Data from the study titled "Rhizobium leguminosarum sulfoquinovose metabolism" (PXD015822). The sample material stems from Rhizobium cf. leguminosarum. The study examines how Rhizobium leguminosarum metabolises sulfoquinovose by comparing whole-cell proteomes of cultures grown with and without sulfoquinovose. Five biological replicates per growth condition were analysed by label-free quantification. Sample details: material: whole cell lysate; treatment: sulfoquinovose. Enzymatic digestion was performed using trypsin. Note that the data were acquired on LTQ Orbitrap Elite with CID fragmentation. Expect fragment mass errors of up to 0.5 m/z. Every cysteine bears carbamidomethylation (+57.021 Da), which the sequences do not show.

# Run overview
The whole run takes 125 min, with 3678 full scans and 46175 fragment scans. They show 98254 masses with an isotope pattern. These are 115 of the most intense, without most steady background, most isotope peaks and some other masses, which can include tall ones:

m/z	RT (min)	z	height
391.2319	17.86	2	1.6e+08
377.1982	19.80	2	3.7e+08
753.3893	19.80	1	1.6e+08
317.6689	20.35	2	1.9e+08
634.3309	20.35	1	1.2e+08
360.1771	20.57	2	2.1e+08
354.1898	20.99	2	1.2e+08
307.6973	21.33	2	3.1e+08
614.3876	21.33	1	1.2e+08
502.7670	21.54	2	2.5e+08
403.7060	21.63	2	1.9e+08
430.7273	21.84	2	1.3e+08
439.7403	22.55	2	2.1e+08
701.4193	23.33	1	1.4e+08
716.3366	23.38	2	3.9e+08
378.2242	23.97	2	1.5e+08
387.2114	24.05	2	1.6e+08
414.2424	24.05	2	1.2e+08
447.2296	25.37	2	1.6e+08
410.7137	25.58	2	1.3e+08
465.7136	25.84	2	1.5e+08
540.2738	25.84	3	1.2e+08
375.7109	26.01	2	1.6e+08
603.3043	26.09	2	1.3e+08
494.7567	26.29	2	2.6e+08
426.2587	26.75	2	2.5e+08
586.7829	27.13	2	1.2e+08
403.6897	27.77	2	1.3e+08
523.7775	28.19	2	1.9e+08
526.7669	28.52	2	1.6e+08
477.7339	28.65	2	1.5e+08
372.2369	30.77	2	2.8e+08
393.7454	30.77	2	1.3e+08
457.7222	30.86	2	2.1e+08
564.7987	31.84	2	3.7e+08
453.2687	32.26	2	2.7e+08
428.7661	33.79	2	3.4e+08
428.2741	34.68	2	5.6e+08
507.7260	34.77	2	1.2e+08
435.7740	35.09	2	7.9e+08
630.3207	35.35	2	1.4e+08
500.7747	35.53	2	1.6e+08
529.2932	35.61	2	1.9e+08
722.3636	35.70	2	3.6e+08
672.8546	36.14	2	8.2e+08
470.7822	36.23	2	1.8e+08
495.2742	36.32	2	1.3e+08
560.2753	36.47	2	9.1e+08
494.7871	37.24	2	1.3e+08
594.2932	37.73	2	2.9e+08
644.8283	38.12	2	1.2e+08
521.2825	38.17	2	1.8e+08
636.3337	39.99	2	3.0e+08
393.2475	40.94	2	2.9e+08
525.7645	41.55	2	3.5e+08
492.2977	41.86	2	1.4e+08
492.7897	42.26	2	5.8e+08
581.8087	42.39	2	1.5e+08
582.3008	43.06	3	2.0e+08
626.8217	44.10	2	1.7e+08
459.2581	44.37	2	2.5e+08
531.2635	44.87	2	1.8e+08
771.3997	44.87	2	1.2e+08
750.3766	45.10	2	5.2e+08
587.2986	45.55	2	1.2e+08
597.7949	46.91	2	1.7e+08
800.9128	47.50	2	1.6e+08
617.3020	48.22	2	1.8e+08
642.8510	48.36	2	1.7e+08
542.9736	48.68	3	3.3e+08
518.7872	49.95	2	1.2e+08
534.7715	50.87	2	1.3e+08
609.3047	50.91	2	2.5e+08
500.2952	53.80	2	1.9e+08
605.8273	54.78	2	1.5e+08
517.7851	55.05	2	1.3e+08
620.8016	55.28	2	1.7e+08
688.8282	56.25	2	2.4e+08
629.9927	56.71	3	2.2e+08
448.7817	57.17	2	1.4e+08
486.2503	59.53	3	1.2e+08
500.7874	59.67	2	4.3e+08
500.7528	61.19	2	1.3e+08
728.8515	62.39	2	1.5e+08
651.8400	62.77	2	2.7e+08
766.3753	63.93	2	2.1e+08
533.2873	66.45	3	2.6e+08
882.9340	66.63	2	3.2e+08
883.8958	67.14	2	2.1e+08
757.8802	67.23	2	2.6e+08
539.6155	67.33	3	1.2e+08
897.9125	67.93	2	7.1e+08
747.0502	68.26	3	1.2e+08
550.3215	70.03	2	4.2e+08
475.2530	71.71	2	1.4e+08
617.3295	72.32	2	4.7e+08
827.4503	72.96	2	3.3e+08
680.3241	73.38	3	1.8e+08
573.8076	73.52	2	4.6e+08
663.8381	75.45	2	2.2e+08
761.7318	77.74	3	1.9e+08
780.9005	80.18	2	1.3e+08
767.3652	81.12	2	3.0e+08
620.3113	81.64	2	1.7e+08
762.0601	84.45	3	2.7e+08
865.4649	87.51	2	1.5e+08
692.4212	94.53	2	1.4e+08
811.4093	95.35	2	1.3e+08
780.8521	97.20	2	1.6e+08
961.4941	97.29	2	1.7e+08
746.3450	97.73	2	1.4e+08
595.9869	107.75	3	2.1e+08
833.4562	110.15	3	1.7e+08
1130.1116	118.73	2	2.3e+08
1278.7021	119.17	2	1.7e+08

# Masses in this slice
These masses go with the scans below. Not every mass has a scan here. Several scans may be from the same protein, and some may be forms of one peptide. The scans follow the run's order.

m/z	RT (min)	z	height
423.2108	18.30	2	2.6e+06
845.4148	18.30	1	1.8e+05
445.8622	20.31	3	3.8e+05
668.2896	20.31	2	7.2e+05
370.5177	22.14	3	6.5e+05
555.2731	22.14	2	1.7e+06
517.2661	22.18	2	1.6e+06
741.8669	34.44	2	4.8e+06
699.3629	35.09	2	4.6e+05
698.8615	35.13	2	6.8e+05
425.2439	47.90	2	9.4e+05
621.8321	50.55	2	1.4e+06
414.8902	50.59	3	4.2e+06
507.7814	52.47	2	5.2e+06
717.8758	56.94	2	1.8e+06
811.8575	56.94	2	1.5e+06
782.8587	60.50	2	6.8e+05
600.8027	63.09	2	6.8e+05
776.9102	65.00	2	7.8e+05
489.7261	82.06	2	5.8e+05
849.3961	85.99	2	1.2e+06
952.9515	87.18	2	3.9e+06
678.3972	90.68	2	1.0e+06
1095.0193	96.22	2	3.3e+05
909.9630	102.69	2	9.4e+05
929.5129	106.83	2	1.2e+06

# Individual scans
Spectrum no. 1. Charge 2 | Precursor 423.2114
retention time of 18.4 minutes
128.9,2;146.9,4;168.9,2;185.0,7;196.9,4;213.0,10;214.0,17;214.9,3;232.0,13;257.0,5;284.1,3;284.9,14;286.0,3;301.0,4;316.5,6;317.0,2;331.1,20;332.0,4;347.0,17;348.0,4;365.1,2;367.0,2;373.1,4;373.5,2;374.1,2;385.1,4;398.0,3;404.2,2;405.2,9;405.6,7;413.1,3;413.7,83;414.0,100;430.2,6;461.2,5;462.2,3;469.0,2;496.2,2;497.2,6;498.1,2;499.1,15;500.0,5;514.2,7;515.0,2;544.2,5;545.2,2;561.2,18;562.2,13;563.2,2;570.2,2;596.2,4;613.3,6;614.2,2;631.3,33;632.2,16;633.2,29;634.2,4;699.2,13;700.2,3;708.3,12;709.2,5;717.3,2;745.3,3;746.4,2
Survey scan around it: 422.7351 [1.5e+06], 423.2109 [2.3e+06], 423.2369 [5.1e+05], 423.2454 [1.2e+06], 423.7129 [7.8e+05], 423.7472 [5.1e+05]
Call: HFVDAEK - 90%
Source protein: Glycine--tRNA ligase subunit alpha (A4A59_003015, A0ACD5F6U2, Rhizobium leguminosarum)
Peak assignments: 347.0 (y3) | 232.0 (y4^2+) | 561.2 (y5) | 708.3 (y6) | 284.9 (b2) | 499.1 (b4) | 570.2 (b5) | 699.2 (b6) | 544.2 (y5-17) | 257.0 (a2) | 414.0 (precursor-18^2+) | 500.0 (b4 iso1) | 545.2 (y5-17 iso1) | 700.2 (b6 iso1) | 709.2 (y6 iso1)

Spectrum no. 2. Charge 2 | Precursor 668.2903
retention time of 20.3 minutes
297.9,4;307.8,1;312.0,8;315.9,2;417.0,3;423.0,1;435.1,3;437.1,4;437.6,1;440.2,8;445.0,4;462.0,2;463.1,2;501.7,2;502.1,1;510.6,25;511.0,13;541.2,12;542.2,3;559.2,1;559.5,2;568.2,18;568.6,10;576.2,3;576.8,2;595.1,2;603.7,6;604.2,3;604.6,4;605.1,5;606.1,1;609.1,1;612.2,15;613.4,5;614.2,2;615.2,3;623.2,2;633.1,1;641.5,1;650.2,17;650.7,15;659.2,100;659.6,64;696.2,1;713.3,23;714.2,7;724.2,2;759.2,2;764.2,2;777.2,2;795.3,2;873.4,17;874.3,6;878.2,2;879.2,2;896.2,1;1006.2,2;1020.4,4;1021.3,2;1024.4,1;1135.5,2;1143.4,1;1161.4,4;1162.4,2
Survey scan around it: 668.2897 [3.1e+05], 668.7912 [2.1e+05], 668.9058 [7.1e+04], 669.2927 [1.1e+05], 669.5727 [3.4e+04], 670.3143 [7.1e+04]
Call: EADFCTATQHR - 99%
Source protein: Ribulokinase (GUK36_24455, A0A444IE76, Rhizobium leguminosarum)
Peak assignments: 312.0 (y2) | 440.2 (y3) | 541.2 (y4) | 612.2 (y5) | 713.3 (y6) | 873.4 (y7) | 437.1 (y7^2+) | 1020.4 (y8) | 510.6 (y8^2+) | 568.2 (y9^2+) | 603.7 (y10^2+) | 623.2 (b5) | 724.2 (b6) | 795.3 (b7) | 1024.4 (b9) | 1161.4 (b10) | 501.7 (y8-18^2+) | 445.0 (b4-18) | 605.1 (b5-18) | 878.2 (b8-18) | 435.1 (a4) | 659.2 (precursor-18^2+) | 542.2 (y4 iso1) | 606.1 (b5-18 iso1) | 613.4 (y5 iso1) | 714.2 (y6 iso1) | 874.3 (y7 iso1) | 1021.3 (y8 iso1) | 1162.4 (b10 iso1)

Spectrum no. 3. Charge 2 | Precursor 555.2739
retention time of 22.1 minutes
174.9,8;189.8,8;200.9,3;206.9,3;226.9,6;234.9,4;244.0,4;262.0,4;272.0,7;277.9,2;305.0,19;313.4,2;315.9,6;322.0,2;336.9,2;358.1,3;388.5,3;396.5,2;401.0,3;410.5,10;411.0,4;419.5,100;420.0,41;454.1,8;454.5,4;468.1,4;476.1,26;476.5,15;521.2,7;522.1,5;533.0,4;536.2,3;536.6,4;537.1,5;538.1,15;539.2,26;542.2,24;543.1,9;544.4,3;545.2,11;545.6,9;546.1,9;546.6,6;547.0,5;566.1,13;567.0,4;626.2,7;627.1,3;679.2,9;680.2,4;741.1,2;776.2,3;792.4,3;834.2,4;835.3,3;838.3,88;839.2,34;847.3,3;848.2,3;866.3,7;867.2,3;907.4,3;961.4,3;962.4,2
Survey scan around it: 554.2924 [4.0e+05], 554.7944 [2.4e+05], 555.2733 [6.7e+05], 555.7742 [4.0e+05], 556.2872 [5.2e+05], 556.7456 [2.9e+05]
Call: SAIPDHMNPK - 98%
Source protein: Glycine--tRNA ligase subunit alpha (A4A59_003015, A0ACD5F6U2, Rhizobium leguminosarum)
Peak assignments: 358.1 (y3) | 626.2 (y5) | 741.1 (y6) | 838.3 (y7) | 419.5 (y7^2+) | 476.1 (y8^2+) | 272.0 (b3) | 866.3 (b8) | 410.5 (y7-18^2+) | 848.2 (b8-18) | 627.1 (y5 iso1) | 839.2 (y7 iso1) | 867.2 (b8 iso1)

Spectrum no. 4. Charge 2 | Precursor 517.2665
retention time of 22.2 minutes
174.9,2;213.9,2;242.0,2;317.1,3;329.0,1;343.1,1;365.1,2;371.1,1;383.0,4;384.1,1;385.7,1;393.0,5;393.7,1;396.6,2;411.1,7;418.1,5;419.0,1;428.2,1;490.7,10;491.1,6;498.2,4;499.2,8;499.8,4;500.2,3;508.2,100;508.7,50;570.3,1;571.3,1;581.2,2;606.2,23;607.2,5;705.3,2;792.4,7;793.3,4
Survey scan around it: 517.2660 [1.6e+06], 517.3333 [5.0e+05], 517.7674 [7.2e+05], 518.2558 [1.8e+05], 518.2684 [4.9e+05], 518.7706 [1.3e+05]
Call: QLSVSTGGER - 75%; alternatively another sequence or form - 25%
Source protein: Ribulokinase (GUK36_24455, A0A444IE76, Rhizobium leguminosarum), if the peptide is right
Peak assignments: 174.9 (y1) | 418.1 (y4) | 606.2 (y6) | 705.3 (y7) | 792.4 (y8) | 411.1 (b4-17) | 498.2 (b5-17) | 508.2 (precursor-18^2+) | 419.0 (y4 iso1) | 607.2 (y6 iso1) | 793.3 (y8 iso1)

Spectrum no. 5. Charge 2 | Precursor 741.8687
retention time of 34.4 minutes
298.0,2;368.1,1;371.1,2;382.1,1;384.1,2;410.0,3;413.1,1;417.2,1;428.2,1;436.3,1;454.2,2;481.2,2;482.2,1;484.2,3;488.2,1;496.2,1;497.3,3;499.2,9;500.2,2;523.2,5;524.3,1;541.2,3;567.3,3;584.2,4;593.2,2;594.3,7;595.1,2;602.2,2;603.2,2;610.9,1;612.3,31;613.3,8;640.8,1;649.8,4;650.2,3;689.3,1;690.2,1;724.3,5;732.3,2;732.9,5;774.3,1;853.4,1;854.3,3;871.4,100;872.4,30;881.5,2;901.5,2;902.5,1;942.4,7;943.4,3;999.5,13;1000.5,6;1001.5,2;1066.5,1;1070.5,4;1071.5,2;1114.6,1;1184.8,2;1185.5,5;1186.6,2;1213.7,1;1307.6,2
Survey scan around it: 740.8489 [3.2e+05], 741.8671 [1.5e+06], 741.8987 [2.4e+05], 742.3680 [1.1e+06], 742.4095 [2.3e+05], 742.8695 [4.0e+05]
Call: ALLDAGAPGDNANQR - 99%
Source protein: Glycine--tRNA ligase subunit alpha (A4A59_003015, A0ACD5F6U2, Rhizobium leguminosarum)
Peak assignments: 602.2 (y5) | 871.4 (y8) | 942.4 (y9) | 999.5 (y10) | 1070.5 (y11) | 1185.5 (y12) | 649.8 (y13^2+) | 484.2 (b5) | 541.2 (b6) | 612.3 (b7) | 881.5 (b10) | 854.3 (y8-17) | 523.2 (b6-18) | 594.3 (b7-18) | 732.9 (precursor-18^2+) | 524.3 (b6-18 iso1) | 595.1 (b7-18 iso1) | 613.3 (b7 iso1) | 872.4 (y8 iso1) | 943.4 (y9 iso1) | 1000.5 (y10 iso1) | 1071.5 (y11 iso1) | 1186.6 (y12 iso1)

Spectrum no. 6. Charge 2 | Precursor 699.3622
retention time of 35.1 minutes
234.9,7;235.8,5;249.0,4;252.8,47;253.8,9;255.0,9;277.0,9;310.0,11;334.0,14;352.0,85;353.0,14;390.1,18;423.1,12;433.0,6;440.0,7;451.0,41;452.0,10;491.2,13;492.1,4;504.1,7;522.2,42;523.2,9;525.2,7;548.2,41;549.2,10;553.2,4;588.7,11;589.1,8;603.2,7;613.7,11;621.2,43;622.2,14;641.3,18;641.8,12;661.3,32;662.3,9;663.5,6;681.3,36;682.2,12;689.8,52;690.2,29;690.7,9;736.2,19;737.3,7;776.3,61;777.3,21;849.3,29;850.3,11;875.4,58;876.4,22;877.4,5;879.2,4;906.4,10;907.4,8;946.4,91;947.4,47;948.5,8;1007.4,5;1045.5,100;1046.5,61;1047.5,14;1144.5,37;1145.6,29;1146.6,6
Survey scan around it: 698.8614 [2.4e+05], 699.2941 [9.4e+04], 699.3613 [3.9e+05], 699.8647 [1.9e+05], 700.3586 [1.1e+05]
Call: DHVVAVDIGTGSAR at M+1 - 99%
Source protein: Ribulokinase (GUK36_24455, A0A444IE76, Rhizobium leguminosarum)
Peak assignments: 390.1 (y4) | 491.2 (y5) | 548.2 (y6) | 661.3 (y7) | 776.3 (y8) | 875.4 (y9) | 946.4 (y10) | 1045.5 (y11) | 1144.5 (y12) | 641.3 (y13^2+) | 252.8 (b2) | 352.0 (b3) | 451.0 (b4) | 522.2 (b5) | 621.2 (b6) | 736.2 (b7) | 849.3 (b8) | 906.4 (b9) | 1007.4 (b10) | 234.9 (b2-18) | 334.0 (b3-18) | 433.0 (b4-18) | 504.1 (b5-18) | 603.2 (b6-18) | 423.1 (a4) | 689.8 (precursor-18^2+) | 353.0 (b3 iso1) | 452.0 (b4 iso1) | 492.1 (y5 iso1) | 523.2 (b5 iso1) | 549.2 (y6 iso1) | 622.2 (b6 iso1) | 662.3 (y7 iso1) | 737.3 (b7 iso1) | 777.3 (y8 iso1) | 850.3 (b8 iso1) | 876.4 (y9 iso1) | 947.4 (y10 iso1) | 1046.5 (y11 iso1) | 1145.6 (y12 iso1)

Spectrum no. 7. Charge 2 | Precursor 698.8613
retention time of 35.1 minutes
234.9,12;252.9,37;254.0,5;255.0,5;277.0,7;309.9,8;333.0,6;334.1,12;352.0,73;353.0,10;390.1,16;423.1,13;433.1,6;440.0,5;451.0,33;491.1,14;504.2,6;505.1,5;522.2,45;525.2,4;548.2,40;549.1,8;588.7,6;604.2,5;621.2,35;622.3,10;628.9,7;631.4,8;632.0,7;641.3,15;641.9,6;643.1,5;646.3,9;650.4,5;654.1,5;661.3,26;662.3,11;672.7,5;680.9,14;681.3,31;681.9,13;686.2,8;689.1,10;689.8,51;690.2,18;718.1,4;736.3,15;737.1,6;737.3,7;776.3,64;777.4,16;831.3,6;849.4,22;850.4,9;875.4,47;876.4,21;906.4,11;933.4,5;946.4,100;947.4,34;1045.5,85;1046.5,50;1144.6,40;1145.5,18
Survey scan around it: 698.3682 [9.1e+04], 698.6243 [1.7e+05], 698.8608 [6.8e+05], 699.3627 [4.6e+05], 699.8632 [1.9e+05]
Call: DHVVAVDIGTGSAR - 99%
Source protein: Ribulokinase (GUK36_24455, A0A444IE76, Rhizobium leguminosarum)
Peak assignments: 333.0 (y3) | 390.1 (y4) | 491.1 (y5) | 548.2 (y6) | 661.3 (y7) | 776.3 (y8) | 875.4 (y9) | 946.4 (y10) | 1045.5 (y11) | 1144.6 (y12) | 641.3 (y13^2+) | 252.9 (b2) | 352.0 (b3) | 451.0 (b4) | 522.2 (b5) | 621.2 (b6) | 736.3 (b7) | 849.4 (b8) | 906.4 (b9) | 234.9 (b2-18) | 334.1 (b3-18) | 433.1 (b4-18) | 504.2 (b5-18) | 604.2 (b6-17) | 831.3 (b8-18) | 423.1 (a4) | 689.8 (precursor-18^2+) | 353.0 (b3 iso1) | 549.1 (y6 iso1) | 622.3 (b6 iso1) | 662.3 (y7 iso1) | 777.4 (y8 iso1) | 850.4 (b8 iso1) | 876.4 (y9 iso1) | 947.4 (y10 iso1) | 1046.5 (y11 iso1) | 1145.5 (y12 iso1)

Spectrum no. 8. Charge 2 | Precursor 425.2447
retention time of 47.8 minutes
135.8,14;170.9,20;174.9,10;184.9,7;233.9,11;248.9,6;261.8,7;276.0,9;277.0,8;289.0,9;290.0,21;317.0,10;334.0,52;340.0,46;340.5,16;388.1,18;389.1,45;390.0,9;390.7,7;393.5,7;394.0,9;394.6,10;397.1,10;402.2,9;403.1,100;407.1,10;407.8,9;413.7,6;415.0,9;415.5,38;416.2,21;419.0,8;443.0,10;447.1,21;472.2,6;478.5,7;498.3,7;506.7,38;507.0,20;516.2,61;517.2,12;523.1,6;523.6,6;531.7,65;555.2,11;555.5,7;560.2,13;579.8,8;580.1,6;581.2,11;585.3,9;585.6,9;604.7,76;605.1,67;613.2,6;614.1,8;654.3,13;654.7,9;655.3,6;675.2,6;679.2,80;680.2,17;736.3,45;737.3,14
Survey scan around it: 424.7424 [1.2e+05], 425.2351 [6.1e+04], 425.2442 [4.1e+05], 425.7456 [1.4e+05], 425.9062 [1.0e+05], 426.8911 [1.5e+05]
Call: LGYLLDR - 99%
Source protein: AbiEi antitoxin C-terminal domain-containing protein (CUJ84_pRLN3000228, A0A2K9ZGH1, Rhizobium leguminosarum)
Peak assignments: 174.9 (y1) | 290.0 (y2) | 403.1 (y3) | 516.2 (y4) | 679.2 (y5) | 340.0 (y5^2+) | 736.3 (y6) | 170.9 (b2) | 334.0 (b3) | 447.1 (b4) | 560.2 (b5) | 675.2 (b6) | 416.2 (precursor-18^2+) | 135.8 (Imm-Y) | 517.2 (y4 iso1) | 680.2 (y5 iso1) | 737.3 (y6 iso1)

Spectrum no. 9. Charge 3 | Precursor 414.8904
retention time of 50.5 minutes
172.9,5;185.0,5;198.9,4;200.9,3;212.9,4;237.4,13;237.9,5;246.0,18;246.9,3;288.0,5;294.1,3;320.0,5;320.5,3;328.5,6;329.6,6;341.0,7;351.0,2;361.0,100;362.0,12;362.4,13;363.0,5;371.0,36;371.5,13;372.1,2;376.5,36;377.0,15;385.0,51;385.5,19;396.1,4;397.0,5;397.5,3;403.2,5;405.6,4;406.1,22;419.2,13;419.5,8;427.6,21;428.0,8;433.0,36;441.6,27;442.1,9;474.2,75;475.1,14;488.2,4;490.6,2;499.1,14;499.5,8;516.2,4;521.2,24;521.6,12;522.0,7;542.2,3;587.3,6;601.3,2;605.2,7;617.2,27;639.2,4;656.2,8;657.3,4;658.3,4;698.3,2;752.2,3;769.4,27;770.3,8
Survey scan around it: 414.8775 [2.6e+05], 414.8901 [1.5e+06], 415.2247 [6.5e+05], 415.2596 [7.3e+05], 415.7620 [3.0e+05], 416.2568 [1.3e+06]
Call: ASHVFNLLDAR - 98%
Source protein: Glycine--tRNA ligase subunit alpha (A4A59_003015, A0ACD5F6U2, Rhizobium leguminosarum)
Peak assignments: 246.0 (y2) | 361.0 (y3) | 474.2 (y4) | 587.3 (y5) | 294.1 (y5^2+) | 362.4 (y9^3+) | 542.2 (b5) | 656.2 (b6) | 328.5 (b6^2+) | 769.4 (b7) | 385.0 (b7^2+) | 441.6 (b8^2+) | 499.1 (b9^2+) | 433.0 (b8-18^2+ or b8-17^2+) | 362.0 (y3 iso1) | 475.1 (y4 iso1) | 657.3 (b6 iso1) | 770.3 (b7 iso1)

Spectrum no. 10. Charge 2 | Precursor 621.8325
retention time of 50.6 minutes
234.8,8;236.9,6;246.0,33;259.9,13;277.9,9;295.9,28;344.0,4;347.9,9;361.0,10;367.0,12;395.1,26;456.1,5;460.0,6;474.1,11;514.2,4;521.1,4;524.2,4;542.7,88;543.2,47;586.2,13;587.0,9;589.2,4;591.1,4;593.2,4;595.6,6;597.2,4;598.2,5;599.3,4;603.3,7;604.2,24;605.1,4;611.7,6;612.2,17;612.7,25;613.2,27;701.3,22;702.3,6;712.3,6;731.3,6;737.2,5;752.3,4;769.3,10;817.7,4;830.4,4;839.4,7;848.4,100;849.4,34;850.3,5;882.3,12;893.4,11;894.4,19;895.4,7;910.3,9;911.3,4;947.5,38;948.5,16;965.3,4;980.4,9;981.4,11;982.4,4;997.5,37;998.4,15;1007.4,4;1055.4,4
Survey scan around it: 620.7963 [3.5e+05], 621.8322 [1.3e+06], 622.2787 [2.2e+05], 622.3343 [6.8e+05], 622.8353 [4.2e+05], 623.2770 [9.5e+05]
The same neutral mass as scan 9, in a different charge state and at about the same time. Recurring here: that scan's b7, y2, y3 and y4.
Call: ASHVFNLLDAR - 99%
Source protein: Glycine--tRNA ligase subunit alpha (A4A59_003015, A0ACD5F6U2, Rhizobium leguminosarum)
Peak assignments: 246.0 (y2) | 361.0 (y3) | 474.1 (y4) | 701.3 (y6) | 848.4 (y7) | 947.5 (y8) | 542.7 (y9^2+) | 586.2 (y10^2+) | 295.9 (b3) | 395.1 (b4) | 769.3 (b7) | 882.3 (b8) | 997.5 (b9) | 344.0 (y3-17) | 456.1 (y4-18) | 830.4 (y7-18) | 277.9 (b3-18) | 524.2 (b5-18) | 752.3 (b7-17) | 980.4 (b9-17) | 367.0 (a4) | 514.2 (a5) | 612.7 (precursor-18^2+) | 702.3 (y6 iso1) | 849.4 (y7 iso1) | 948.5 (y8 iso1) | 998.4 (b9 iso1)

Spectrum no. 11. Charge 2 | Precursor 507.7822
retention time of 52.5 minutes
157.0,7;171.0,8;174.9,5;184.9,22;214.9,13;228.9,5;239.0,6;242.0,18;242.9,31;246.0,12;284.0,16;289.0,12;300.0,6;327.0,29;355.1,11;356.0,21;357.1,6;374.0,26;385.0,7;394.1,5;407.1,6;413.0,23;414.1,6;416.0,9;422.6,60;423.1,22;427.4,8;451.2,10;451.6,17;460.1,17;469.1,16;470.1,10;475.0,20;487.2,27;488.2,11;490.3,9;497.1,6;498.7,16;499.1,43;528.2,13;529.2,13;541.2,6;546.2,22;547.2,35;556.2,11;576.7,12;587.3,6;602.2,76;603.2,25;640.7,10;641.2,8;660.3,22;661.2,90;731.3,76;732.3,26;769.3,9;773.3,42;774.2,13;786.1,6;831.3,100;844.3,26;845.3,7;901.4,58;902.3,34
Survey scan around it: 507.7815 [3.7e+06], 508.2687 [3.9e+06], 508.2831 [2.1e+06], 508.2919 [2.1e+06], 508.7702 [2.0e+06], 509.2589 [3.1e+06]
Call: IGLEDLQAR - 99%
Source protein: Ribulokinase (GUK36_24455, A0A444IE76, Rhizobium leguminosarum)
Peak assignments: 174.9 (y1) | 246.0 (y2) | 374.0 (y3) | 487.2 (y4) | 602.2 (y5) | 731.3 (y6) | 844.3 (y7) | 422.6 (y7^2+) | 901.4 (y8) | 451.2 (y8^2+) | 171.0 (b2) | 284.0 (b3) | 413.0 (b4) | 528.2 (b5) | 641.2 (b6) | 769.3 (b7) | 157.0 (y1-18) | 356.0 (y3-18) | 499.1 (precursor-18^2+) | 414.1 (b4 iso1) | 488.2 (y4 iso1) | 603.2 (y5 iso1) | 732.3 (y6 iso1) | 845.3 (y7 iso1) | 902.3 (y8 iso1)

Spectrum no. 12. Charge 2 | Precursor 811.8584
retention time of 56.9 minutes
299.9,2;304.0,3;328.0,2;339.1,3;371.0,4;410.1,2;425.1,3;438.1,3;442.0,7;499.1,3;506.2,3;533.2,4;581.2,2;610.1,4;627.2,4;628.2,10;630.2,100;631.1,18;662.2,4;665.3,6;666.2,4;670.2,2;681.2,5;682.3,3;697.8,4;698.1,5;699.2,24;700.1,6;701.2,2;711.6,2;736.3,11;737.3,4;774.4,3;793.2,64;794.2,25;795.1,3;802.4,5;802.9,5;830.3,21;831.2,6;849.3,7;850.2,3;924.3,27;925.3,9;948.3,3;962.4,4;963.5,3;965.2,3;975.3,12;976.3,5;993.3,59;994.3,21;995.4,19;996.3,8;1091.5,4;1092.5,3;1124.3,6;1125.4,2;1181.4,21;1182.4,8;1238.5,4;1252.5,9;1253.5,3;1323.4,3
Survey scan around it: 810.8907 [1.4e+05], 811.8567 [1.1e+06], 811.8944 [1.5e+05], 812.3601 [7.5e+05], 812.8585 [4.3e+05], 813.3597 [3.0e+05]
Call: DLAAAGEAMYPGGDER - 99%
Source protein: Ribulokinase (GUK36_24455, A0A444IE76, Rhizobium leguminosarum)
Peak assignments: 304.0 (y2) | 533.2 (y5) | 630.2 (y6) | 793.2 (y7) | 924.3 (y8) | 995.4 (y9) | 1124.3 (y10) | 1181.4 (y11) | 1252.5 (y12) | 1323.4 (y13) | 662.2 (y13^2+) | 697.8 (y14^2+) | 299.9 (b3) | 371.0 (b4) | 442.0 (b5) | 499.1 (b6) | 628.2 (b7) | 699.2 (b8) | 830.3 (b9) | 993.3 (b10) | 610.1 (b7-18) | 681.2 (b8-18) | 975.3 (b10-18) | 802.9 (precursor-18^2+) | 631.1 (y6 iso1) | 682.3 (b8-18 iso1) | 700.1 (b8 iso1) | 794.2 (y7 iso1) | 831.2 (b9 iso1) | 925.3 (y8 iso1) | 976.3 (b10-18 iso1) | 994.3 (b10 iso1) | 996.3 (y9 iso1) | 1125.4 (y10 iso1) | 1182.4 (y11 iso1) | 1253.5 (y12 iso1)

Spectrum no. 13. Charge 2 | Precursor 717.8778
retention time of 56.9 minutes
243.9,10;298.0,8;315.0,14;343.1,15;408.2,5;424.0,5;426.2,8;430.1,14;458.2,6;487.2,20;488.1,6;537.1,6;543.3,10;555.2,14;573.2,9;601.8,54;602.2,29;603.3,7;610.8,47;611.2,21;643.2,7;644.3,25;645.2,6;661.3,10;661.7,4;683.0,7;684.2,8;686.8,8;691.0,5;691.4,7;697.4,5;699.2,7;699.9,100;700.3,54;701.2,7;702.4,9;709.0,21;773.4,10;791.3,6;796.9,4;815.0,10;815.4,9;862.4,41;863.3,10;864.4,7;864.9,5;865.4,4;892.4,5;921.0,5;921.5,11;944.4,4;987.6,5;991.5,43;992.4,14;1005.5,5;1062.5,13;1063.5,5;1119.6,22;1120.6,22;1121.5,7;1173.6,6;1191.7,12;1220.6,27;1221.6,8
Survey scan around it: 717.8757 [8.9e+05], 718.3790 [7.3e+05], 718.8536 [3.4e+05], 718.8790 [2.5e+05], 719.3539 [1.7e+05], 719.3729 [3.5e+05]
Call: LTTGAEFATLDAPK - 99%
Source protein: FAD-binding oxidoreductase (ELI19_02100, A0ABD7PN21, Rhizobium leguminosarum)
Peak assignments: 430.1 (y4) | 543.3 (y5) | 644.3 (y6) | 862.4 (y8) | 991.5 (y9) | 1062.5 (y10) | 1119.6 (y11) | 1220.6 (y12) | 610.8 (y12^2+) | 661.3 (y13^2+) | 573.2 (b6) | 791.3 (b8) | 892.4 (b9) | 1005.5 (b10) | 1120.6 (b11) | 1191.7 (b12) | 697.4 (y7-18) | 487.2 (y9-18^2+) | 601.8 (y12-18^2+) | 426.2 (b5-18) | 555.2 (b6-18) | 702.4 (b7-18) | 773.4 (b8-18) | 987.6 (b10-18) | 1173.6 (b12-18) | 709.0 (precursor-18^2+) | 645.2 (y6 iso1) | 863.3 (y8 iso1) | 992.4 (y9 iso1) | 1063.5 (y10 iso1) | 1121.5 (b11 iso1) | 1221.6 (y12 iso1)

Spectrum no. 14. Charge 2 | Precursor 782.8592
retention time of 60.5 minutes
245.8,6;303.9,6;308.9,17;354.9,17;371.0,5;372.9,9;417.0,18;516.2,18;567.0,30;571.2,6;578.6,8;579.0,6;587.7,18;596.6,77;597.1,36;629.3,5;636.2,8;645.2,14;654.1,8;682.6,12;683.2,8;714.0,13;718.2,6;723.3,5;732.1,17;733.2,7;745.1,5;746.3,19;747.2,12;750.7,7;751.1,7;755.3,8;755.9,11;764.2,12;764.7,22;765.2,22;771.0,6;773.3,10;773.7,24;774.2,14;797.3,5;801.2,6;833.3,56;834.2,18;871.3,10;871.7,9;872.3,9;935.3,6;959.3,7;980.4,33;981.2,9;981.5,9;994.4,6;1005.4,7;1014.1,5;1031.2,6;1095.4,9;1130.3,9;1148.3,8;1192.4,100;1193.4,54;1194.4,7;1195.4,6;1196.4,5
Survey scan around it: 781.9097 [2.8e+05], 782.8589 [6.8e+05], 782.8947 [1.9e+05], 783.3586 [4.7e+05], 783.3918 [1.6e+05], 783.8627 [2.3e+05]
Call: EAGDPDFSTEVLER - 99%
Source protein: AbiEi antitoxin C-terminal domain-containing protein (CUJ84_pRLN3000228, A0A2K9ZGH1, Rhizobium leguminosarum)
Peak assignments: 303.9 (y2) | 417.0 (y3) | 516.2 (y4) | 645.2 (y5) | 746.3 (y6) | 833.3 (y7) | 980.4 (y8) | 1095.4 (y9) | 1192.4 (y10) | 596.6 (y10^2+) | 654.1 (y11^2+) | 718.2 (y13^2+) | 372.9 (b4) | 732.1 (b7) | 1148.3 (b11) | 587.7 (y10-18^2+) | 567.0 (b6-18) | 801.2 (b8-18) | 1130.3 (b11-18) | 773.7 (precursor-18^2+) | 733.2 (b7 iso1) | 834.2 (y7 iso1) | 981.2 (y8 iso1) | 1193.4 (y10 iso1)

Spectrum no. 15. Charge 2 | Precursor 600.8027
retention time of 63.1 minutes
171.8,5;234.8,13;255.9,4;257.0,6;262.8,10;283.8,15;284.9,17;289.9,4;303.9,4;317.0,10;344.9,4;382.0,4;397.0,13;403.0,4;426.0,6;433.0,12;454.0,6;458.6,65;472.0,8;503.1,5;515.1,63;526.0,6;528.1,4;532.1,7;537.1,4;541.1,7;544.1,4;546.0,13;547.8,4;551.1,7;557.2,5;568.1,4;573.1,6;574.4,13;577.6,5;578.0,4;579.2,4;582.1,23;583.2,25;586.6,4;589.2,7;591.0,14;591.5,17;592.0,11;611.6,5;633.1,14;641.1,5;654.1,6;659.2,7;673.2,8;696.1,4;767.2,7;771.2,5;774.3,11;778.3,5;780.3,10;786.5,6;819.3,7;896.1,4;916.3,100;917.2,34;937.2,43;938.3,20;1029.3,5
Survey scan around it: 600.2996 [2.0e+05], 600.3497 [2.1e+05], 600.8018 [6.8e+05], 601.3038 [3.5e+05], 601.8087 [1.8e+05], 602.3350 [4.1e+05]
Call: GNLPWTELDR - 95%
Source protein: AbiEi antitoxin C-terminal domain-containing protein (CUJ84_pRLN3000228, A0A2K9ZGH1, Rhizobium leguminosarum)
Peak assignments: 289.9 (y2) | 403.0 (y3) | 532.1 (y4) | 633.1 (y5) | 317.0 (y5^2+) | 819.3 (y6) | 916.3 (y7) | 458.6 (y7^2+) | 1029.3 (y8) | 515.1 (y8^2+) | 171.8 (b2) | 284.9 (b3) | 382.0 (b4) | 568.1 (b5) | 551.1 (b5-17) | 780.3 (b7-18) | 257.0 (a3) | 591.5 (precursor-18^2+) | 917.2 (y7 iso1)

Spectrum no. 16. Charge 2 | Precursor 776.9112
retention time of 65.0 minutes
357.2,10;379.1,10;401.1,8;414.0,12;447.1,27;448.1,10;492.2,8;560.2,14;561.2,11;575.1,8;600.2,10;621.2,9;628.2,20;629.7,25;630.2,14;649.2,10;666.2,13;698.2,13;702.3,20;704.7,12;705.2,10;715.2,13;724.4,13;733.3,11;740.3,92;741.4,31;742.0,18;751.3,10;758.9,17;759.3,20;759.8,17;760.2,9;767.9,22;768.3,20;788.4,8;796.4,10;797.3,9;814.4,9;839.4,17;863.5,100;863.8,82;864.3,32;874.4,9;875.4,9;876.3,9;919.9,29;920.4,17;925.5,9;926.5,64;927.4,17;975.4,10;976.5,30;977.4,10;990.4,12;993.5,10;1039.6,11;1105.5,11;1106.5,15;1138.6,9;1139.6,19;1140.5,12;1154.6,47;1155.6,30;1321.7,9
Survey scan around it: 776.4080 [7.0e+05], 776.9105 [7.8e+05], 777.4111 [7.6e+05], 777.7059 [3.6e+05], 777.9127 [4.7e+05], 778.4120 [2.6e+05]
Call: AALSAYTSN[Deamidated]LLSQGR - 65%; alternatively another sequence or form - 35%
Source protein: AbiEi antitoxin C-terminal domain-containing protein (CUJ84_pRLN3000228, A0A2K9ZGH1, Rhizobium leguminosarum), if the peptide is right
Peak assignments: 447.1 (y4) | 560.2 (y5) | 788.4 (y7) | 875.4 (y8) | 976.5 (y9) | 1139.6 (y10) | 414.0 (b5) | 993.5 (b10) | 1106.5 (b11) | 1321.7 (b13) | 975.4 (b10-18) | 767.9 (precursor-18^2+) | 448.1 (y4 iso1) | 977.4 (y9 iso1) | 1140.5 (y10 iso1)

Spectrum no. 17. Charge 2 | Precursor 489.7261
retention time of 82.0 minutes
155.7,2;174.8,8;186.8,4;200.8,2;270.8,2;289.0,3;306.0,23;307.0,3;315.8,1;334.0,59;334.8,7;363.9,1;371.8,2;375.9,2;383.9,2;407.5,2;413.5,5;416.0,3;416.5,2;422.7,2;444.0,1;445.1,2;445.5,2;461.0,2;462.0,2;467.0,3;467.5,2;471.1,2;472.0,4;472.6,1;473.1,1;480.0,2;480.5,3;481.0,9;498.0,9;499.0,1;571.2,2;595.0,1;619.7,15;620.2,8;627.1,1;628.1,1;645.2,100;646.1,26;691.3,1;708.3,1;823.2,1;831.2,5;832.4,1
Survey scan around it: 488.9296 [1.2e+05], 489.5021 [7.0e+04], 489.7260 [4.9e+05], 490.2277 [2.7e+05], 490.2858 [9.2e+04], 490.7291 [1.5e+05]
Call: FWFNLDH - 99%
Source protein: Conjugal transfer protein TraL (GUK36_35765, A0A6P0DSU5, Rhizobium leguminosarum)
Peak assignments: 270.8 (y2) | 383.9 (y3) | 498.0 (y4) | 645.2 (y5) | 831.2 (y6) | 416.0 (y6^2+) | 334.0 (b2) | 481.0 (b3) | 306.0 (a2) | 480.5 (precursor-18^2+) | 499.0 (y4 iso1) | 646.1 (y5 iso1) | 832.4 (y6 iso1)

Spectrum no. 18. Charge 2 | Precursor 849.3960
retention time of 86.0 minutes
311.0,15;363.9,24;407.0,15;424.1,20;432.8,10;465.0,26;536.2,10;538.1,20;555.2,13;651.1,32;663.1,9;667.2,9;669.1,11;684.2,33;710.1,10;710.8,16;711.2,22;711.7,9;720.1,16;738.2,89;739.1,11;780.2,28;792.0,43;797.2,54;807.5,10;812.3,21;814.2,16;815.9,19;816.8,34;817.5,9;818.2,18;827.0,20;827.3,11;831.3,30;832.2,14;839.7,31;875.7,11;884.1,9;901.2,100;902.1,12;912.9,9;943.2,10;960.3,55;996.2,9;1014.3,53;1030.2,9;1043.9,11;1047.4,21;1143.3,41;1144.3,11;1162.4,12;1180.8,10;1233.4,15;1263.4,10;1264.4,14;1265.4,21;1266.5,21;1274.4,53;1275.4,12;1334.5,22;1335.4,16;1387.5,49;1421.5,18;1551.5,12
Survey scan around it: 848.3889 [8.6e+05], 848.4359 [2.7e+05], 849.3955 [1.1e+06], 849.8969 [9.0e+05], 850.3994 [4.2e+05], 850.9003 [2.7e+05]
Call: NPVLMELYSDATGCK - 99%
Source protein: Ribulokinase (GUK36_24455, A0A444IE76, Rhizobium leguminosarum)
Peak assignments: 363.9 (y3) | 465.0 (y4) | 536.2 (y5) | 651.1 (y6) | 738.2 (y7) | 901.2 (y8) | 1014.3 (y9) | 1143.3 (y10) | 1274.4 (y11) | 1387.5 (y12) | 311.0 (b3) | 424.1 (b4) | 555.2 (b5) | 684.2 (b6) | 797.2 (b7) | 960.3 (b8) | 1047.4 (b9) | 1162.4 (b10) | 1233.4 (b11) | 1334.5 (b12) | 1551.5 (b14) | 720.1 (y7-18) | 407.0 (b4-17) | 538.1 (b5-17) | 667.2 (b6-17) | 780.2 (b7-17) | 943.2 (b8-17) | 739.1 (y7 iso1) | 902.1 (y8 iso1) | 1275.4 (y11 iso1) | 1335.4 (b12 iso1)

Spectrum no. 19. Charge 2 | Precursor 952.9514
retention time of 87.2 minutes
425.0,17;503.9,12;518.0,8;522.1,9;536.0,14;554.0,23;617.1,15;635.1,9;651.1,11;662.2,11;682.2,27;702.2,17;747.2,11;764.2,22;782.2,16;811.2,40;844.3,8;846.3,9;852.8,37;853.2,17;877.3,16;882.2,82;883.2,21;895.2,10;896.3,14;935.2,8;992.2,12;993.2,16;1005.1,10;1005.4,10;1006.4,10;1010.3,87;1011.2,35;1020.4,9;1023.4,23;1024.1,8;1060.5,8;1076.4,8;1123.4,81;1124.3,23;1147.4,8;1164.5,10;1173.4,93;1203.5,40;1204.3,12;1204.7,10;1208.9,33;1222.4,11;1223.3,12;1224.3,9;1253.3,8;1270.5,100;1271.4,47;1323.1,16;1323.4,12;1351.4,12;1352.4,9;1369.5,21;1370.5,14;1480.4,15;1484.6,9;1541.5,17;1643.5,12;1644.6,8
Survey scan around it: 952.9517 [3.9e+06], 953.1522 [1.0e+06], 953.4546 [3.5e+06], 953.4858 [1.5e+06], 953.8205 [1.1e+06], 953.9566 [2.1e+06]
Call: ISYGDVFLQAEQEYSR - 99%
Source protein: Glycine--tRNA ligase subunit alpha (A4A59_003015, A0ACD5F6U2, Rhizobium leguminosarum)
Peak assignments: 425.0 (y3) | 554.0 (y4) | 682.2 (y5) | 811.2 (y6) | 882.2 (y7) | 1010.3 (y8) | 1123.4 (y9) | 1270.5 (y10) | 1369.5 (y11) | 1484.6 (y12) | 1541.5 (y13) | 852.8 (y14^2+) | 896.3 (y15^2+) | 536.0 (b5) | 635.1 (b6) | 782.2 (b7) | 895.2 (b8) | 1023.4 (b9) | 1223.3 (b11) | 1351.4 (b12) | 1480.4 (b13) | 1643.5 (b14) | 993.2 (y8-17) | 518.0 (b5-18) | 617.1 (b6-18) | 764.2 (b7-18) | 877.3 (b8-18) | 1005.4 (b9-18) | 1006.4 (b9-17) | 1076.4 (b10-18) | 883.2 (y7 iso1) | 1011.2 (y8 iso1) | 1124.3 (y9 iso1) | 1224.3 (b11 iso1) | 1271.4 (y10 iso1) | 1352.4 (b12 iso1) | 1370.5 (y11 iso1) | 1644.6 (b14 iso1)

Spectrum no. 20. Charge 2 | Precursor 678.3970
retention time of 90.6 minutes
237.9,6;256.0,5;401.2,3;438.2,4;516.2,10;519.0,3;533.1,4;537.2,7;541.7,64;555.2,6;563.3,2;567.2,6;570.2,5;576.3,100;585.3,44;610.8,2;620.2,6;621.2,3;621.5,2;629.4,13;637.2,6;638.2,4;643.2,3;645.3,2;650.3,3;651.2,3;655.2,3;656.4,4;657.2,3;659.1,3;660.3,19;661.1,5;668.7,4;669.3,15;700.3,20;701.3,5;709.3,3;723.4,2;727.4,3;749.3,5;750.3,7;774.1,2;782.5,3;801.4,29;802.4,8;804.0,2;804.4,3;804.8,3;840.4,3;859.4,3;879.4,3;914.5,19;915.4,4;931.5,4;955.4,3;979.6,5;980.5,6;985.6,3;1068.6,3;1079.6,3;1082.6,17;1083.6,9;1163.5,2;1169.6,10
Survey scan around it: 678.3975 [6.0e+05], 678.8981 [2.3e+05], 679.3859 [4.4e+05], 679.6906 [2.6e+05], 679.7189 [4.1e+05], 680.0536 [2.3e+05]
Call: VSSPALTALDILR - 99%
Source protein: AbiEi antitoxin C-terminal domain-containing protein (CUJ84_pRLN3000228, A0A2K9ZGH1, Rhizobium leguminosarum)
Peak assignments: 401.2 (y3) | 516.2 (y4) | 629.4 (y5) | 700.3 (y6) | 801.4 (y7) | 914.5 (y8) | 985.6 (y9) | 1082.6 (y10) | 541.7 (y10^2+) | 1169.6 (y11) | 585.3 (y11^2+) | 555.2 (b6) | 727.4 (b8) | 840.4 (b9) | 955.4 (b10) | 1068.6 (b11) | 576.3 (y11-18^2+) | 256.0 (b3-18) | 537.2 (b6-18) | 709.3 (b8-18) | 1163.5 (b12-18) | 669.3 (precursor-18^2+) | 701.3 (y6 iso1) | 802.4 (y7 iso1) | 915.4 (y8 iso1) | 1083.6 (y10 iso1)

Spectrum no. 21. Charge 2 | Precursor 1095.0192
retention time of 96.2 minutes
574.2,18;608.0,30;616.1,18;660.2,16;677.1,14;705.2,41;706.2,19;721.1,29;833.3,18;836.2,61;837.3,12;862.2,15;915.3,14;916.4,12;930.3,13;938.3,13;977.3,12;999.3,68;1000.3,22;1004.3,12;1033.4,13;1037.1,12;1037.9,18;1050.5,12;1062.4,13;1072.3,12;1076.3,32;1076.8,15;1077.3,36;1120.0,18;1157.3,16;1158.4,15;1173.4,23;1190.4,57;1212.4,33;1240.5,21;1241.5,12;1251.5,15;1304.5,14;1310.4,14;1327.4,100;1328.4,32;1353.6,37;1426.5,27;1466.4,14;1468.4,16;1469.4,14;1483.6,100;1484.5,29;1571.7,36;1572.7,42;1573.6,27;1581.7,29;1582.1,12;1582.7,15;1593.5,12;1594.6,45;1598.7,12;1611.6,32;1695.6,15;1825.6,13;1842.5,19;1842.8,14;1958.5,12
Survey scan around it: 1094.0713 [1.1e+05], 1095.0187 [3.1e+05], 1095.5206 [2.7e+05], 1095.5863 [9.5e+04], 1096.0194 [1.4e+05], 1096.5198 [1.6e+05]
Call: LAMYVQGVDNVYDLNFN[Deamidated]GR - 90%
Source protein: Glycine--tRNA ligase subunit alpha (A4A59_003015, A0ACD5F6U2, Rhizobium leguminosarum)
Peak assignments: 608.0 (y5) | 721.1 (y6) | 836.2 (y7) | 999.3 (y8) | 1212.4 (y10) | 1327.4 (y11) | 1426.5 (y12) | 1483.6 (y13) | 1611.6 (y14) | 706.2 (b6) | 862.2 (b8) | 977.3 (b9) | 1190.4 (b11) | 1353.6 (b12) | 1468.4 (b13) | 1581.7 (b14) | 1695.6 (b15) | 1842.8 (b16) | 1310.4 (y11-17) | 1594.6 (y14-17) | 1173.4 (b11-17) | 1825.6 (b16-17) | 837.3 (y7 iso1) | 1000.3 (y8 iso1) | 1328.4 (y11 iso1) | 1469.4 (b13 iso1) | 1484.5 (y13 iso1)

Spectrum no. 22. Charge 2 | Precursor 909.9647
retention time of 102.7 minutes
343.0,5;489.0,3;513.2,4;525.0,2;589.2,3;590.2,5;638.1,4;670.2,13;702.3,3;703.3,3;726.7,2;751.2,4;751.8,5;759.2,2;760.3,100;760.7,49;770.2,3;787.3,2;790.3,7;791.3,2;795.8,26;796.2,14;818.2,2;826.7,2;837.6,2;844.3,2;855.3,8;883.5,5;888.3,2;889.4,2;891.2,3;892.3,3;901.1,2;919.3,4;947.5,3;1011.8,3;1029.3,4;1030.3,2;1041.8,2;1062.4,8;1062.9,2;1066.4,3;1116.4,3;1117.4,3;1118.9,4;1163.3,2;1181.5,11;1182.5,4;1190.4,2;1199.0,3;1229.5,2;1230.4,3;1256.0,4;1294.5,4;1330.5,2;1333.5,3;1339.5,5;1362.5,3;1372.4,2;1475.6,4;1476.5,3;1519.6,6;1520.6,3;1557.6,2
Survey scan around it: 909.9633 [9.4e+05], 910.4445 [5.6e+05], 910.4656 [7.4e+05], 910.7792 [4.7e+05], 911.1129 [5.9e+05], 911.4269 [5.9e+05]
Call: DIAPQIDFESLTNLSR - 99%
Source protein: AbiEi antitoxin C-terminal domain-containing protein (CUJ84_pRLN3000228, A0A2K9ZGH1, Rhizobium leguminosarum)
Peak assignments: 489.0 (y4) | 590.2 (y5) | 703.3 (y6) | 790.3 (y7) | 919.3 (y8) | 1066.4 (y9) | 1181.5 (y10) | 1294.5 (y11) | 1519.6 (y13) | 760.3 (y13^2+) | 795.8 (y14^2+) | 638.1 (b6) | 1029.3 (b9) | 1116.4 (b10) | 1229.5 (b11) | 1330.5 (b12) | 1557.6 (b14) | 791.3 (y7 iso1) | 1030.3 (b9 iso1) | 1182.5 (y10 iso1) | 1520.6 (y13 iso1)

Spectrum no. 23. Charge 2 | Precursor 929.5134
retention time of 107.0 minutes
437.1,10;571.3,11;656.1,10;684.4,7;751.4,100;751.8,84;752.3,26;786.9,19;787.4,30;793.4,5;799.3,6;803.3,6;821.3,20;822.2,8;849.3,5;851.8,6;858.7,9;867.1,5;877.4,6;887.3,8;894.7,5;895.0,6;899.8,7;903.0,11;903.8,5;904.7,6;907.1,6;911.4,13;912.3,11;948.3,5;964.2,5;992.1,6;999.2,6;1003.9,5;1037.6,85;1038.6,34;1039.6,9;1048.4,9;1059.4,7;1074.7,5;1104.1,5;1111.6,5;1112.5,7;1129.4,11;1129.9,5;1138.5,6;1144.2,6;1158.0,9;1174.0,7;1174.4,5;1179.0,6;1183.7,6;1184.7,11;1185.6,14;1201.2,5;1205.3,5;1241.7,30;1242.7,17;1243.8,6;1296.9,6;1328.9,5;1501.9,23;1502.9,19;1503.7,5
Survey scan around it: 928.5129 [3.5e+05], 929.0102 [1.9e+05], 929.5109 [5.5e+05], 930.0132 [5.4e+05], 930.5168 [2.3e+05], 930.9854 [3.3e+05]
Call: EGVAPYGFPQQLGLLLR - 90%
Source protein: FAD-binding oxidoreductase (ELI19_02100, A0ABD7PN21, Rhizobium leguminosarum)
Peak assignments: 571.3 (y5) | 684.4 (y6) | 1037.6 (y9) | 1184.7 (y10) | 1241.7 (y11) | 1501.9 (y13) | 751.4 (y13^2+) | 787.4 (y14^2+) | 821.3 (b8) | 1174.4 (b11) | 656.1 (b7-18) | 803.3 (b8-18) | 793.4 (a8) | 822.2 (b8 iso1) | 1038.6 (y9 iso1) | 1242.7 (y11 iso1) | 1502.9 (y13 iso1)

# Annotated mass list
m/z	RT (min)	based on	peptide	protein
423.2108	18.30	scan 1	HFVDAEK	Glycine--tRNA ligase subunit alpha (A0ACD5F6U2)
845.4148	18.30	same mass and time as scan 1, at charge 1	HFVDAEK	Glycine--tRNA ligase subunit alpha (A0ACD5F6U2)
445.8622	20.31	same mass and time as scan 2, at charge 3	EADFCTATQHR	Ribulokinase (A0A444IE76)
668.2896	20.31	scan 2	EADFCTATQHR	Ribulokinase (A0A444IE76)
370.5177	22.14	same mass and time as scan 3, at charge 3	SAIPDHMNPK	Glycine--tRNA ligase subunit alpha (A0ACD5F6U2)
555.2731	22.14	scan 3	SAIPDHMNPK	Glycine--tRNA ligase subunit alpha (A0ACD5F6U2)
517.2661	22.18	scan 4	QLSVSTGGER (uncertain)	Ribulokinase (A0A444IE76), if the peptide is right
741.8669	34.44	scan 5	ALLDAGAPGDNANQR	Glycine--tRNA ligase subunit alpha (A0ACD5F6U2)
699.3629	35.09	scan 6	DHVVAVDIGTGSAR at M+1	Ribulokinase (A0A444IE76)
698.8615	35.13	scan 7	DHVVAVDIGTGSAR	Ribulokinase (A0A444IE76)
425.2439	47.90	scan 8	LGYLLDR	AbiEi antitoxin C-terminal domain-containing protein (A0A2K9ZGH1)
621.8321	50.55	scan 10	ASHVFNLLDAR	Glycine--tRNA ligase subunit alpha (A0ACD5F6U2)
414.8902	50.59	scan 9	ASHVFNLLDAR	Glycine--tRNA ligase subunit alpha (A0ACD5F6U2)
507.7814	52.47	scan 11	IGLEDLQAR	Ribulokinase (A0A444IE76)
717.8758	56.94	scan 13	LTTGAEFATLDAPK	FAD-binding oxidoreductase (A0ABD7PN21)
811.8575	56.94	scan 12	DLAAAGEAMYPGGDER	Ribulokinase (A0A444IE76)
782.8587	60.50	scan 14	EAGDPDFSTEVLER	AbiEi antitoxin C-terminal domain-containing protein (A0A2K9ZGH1)
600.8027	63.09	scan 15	GNLPWTELDR	AbiEi antitoxin C-terminal domain-containing protein (A0A2K9ZGH1)
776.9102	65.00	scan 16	AALSAYTSN[Deamidated]LLSQGR (uncertain)	AbiEi antitoxin C-terminal domain-containing protein (A0A2K9ZGH1), if the peptide is right
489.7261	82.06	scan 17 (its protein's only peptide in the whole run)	FWFNLDH	Conjugal transfer protein TraL (A0A6P0DSU5) (rests on one peptide)
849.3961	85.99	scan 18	NPVLMELYSDATGCK	Ribulokinase (A0A444IE76)
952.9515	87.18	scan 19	ISYGDVFLQAEQEYSR	Glycine--tRNA ligase subunit alpha (A0ACD5F6U2)
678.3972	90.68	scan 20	VSSPALTALDILR	AbiEi antitoxin C-terminal domain-containing protein (A0A2K9ZGH1)
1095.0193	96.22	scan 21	LAMYVQGVDNVYDLNFN[Deamidated]GR	Glycine--tRNA ligase subunit alpha (A0ACD5F6U2)
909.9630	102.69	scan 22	DIAPQIDFESLTNLSR	AbiEi antitoxin C-terminal domain-containing protein (A0A2K9ZGH1)
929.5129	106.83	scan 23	EGVAPYGFPQQLGLLLR	FAD-binding oxidoreductase (A0ABD7PN21)

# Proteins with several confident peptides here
- Scans 1, 3, 5, 9, 10, 19 and 21: 6 peptides of Glycine--tRNA ligase subunit alpha (A4A59_003015, A0ACD5F6U2, Rhizobium leguminosarum). These scans cover residues 2-11, 175-193, 199-214, 228-234, 238-252 and 267-277 of its 318 residues.
- Scans 2, 6, 7, 11, 12 and 18: 5 peptides of Ribulokinase (GUK36_24455, A0A444IE76, Rhizobium leguminosarum). These scans cover residues 3-16, 117-127, 206-214, 440-454 and 481-496 of its 527 residues. Scan 4 may belong here too.
- Scans 8, 14, 15, 20 and 22: 5 peptides of AbiEi antitoxin C-terminal domain-containing protein (CUJ84_pRLN3000228, A0A2K9ZGH1, Rhizobium leguminosarum). These scans cover residues 157-169, 186-201, 211-217, 235-244 and 246-259 of its 275 residues. Scan 16 may belong here too.
- Scans 13 and 23: 2 peptides of FAD-binding oxidoreductase (ELI19_02100, A0ABD7PN21, Rhizobium leguminosarum). These scans cover residues 51-67 and 308-321 of its 415 residues.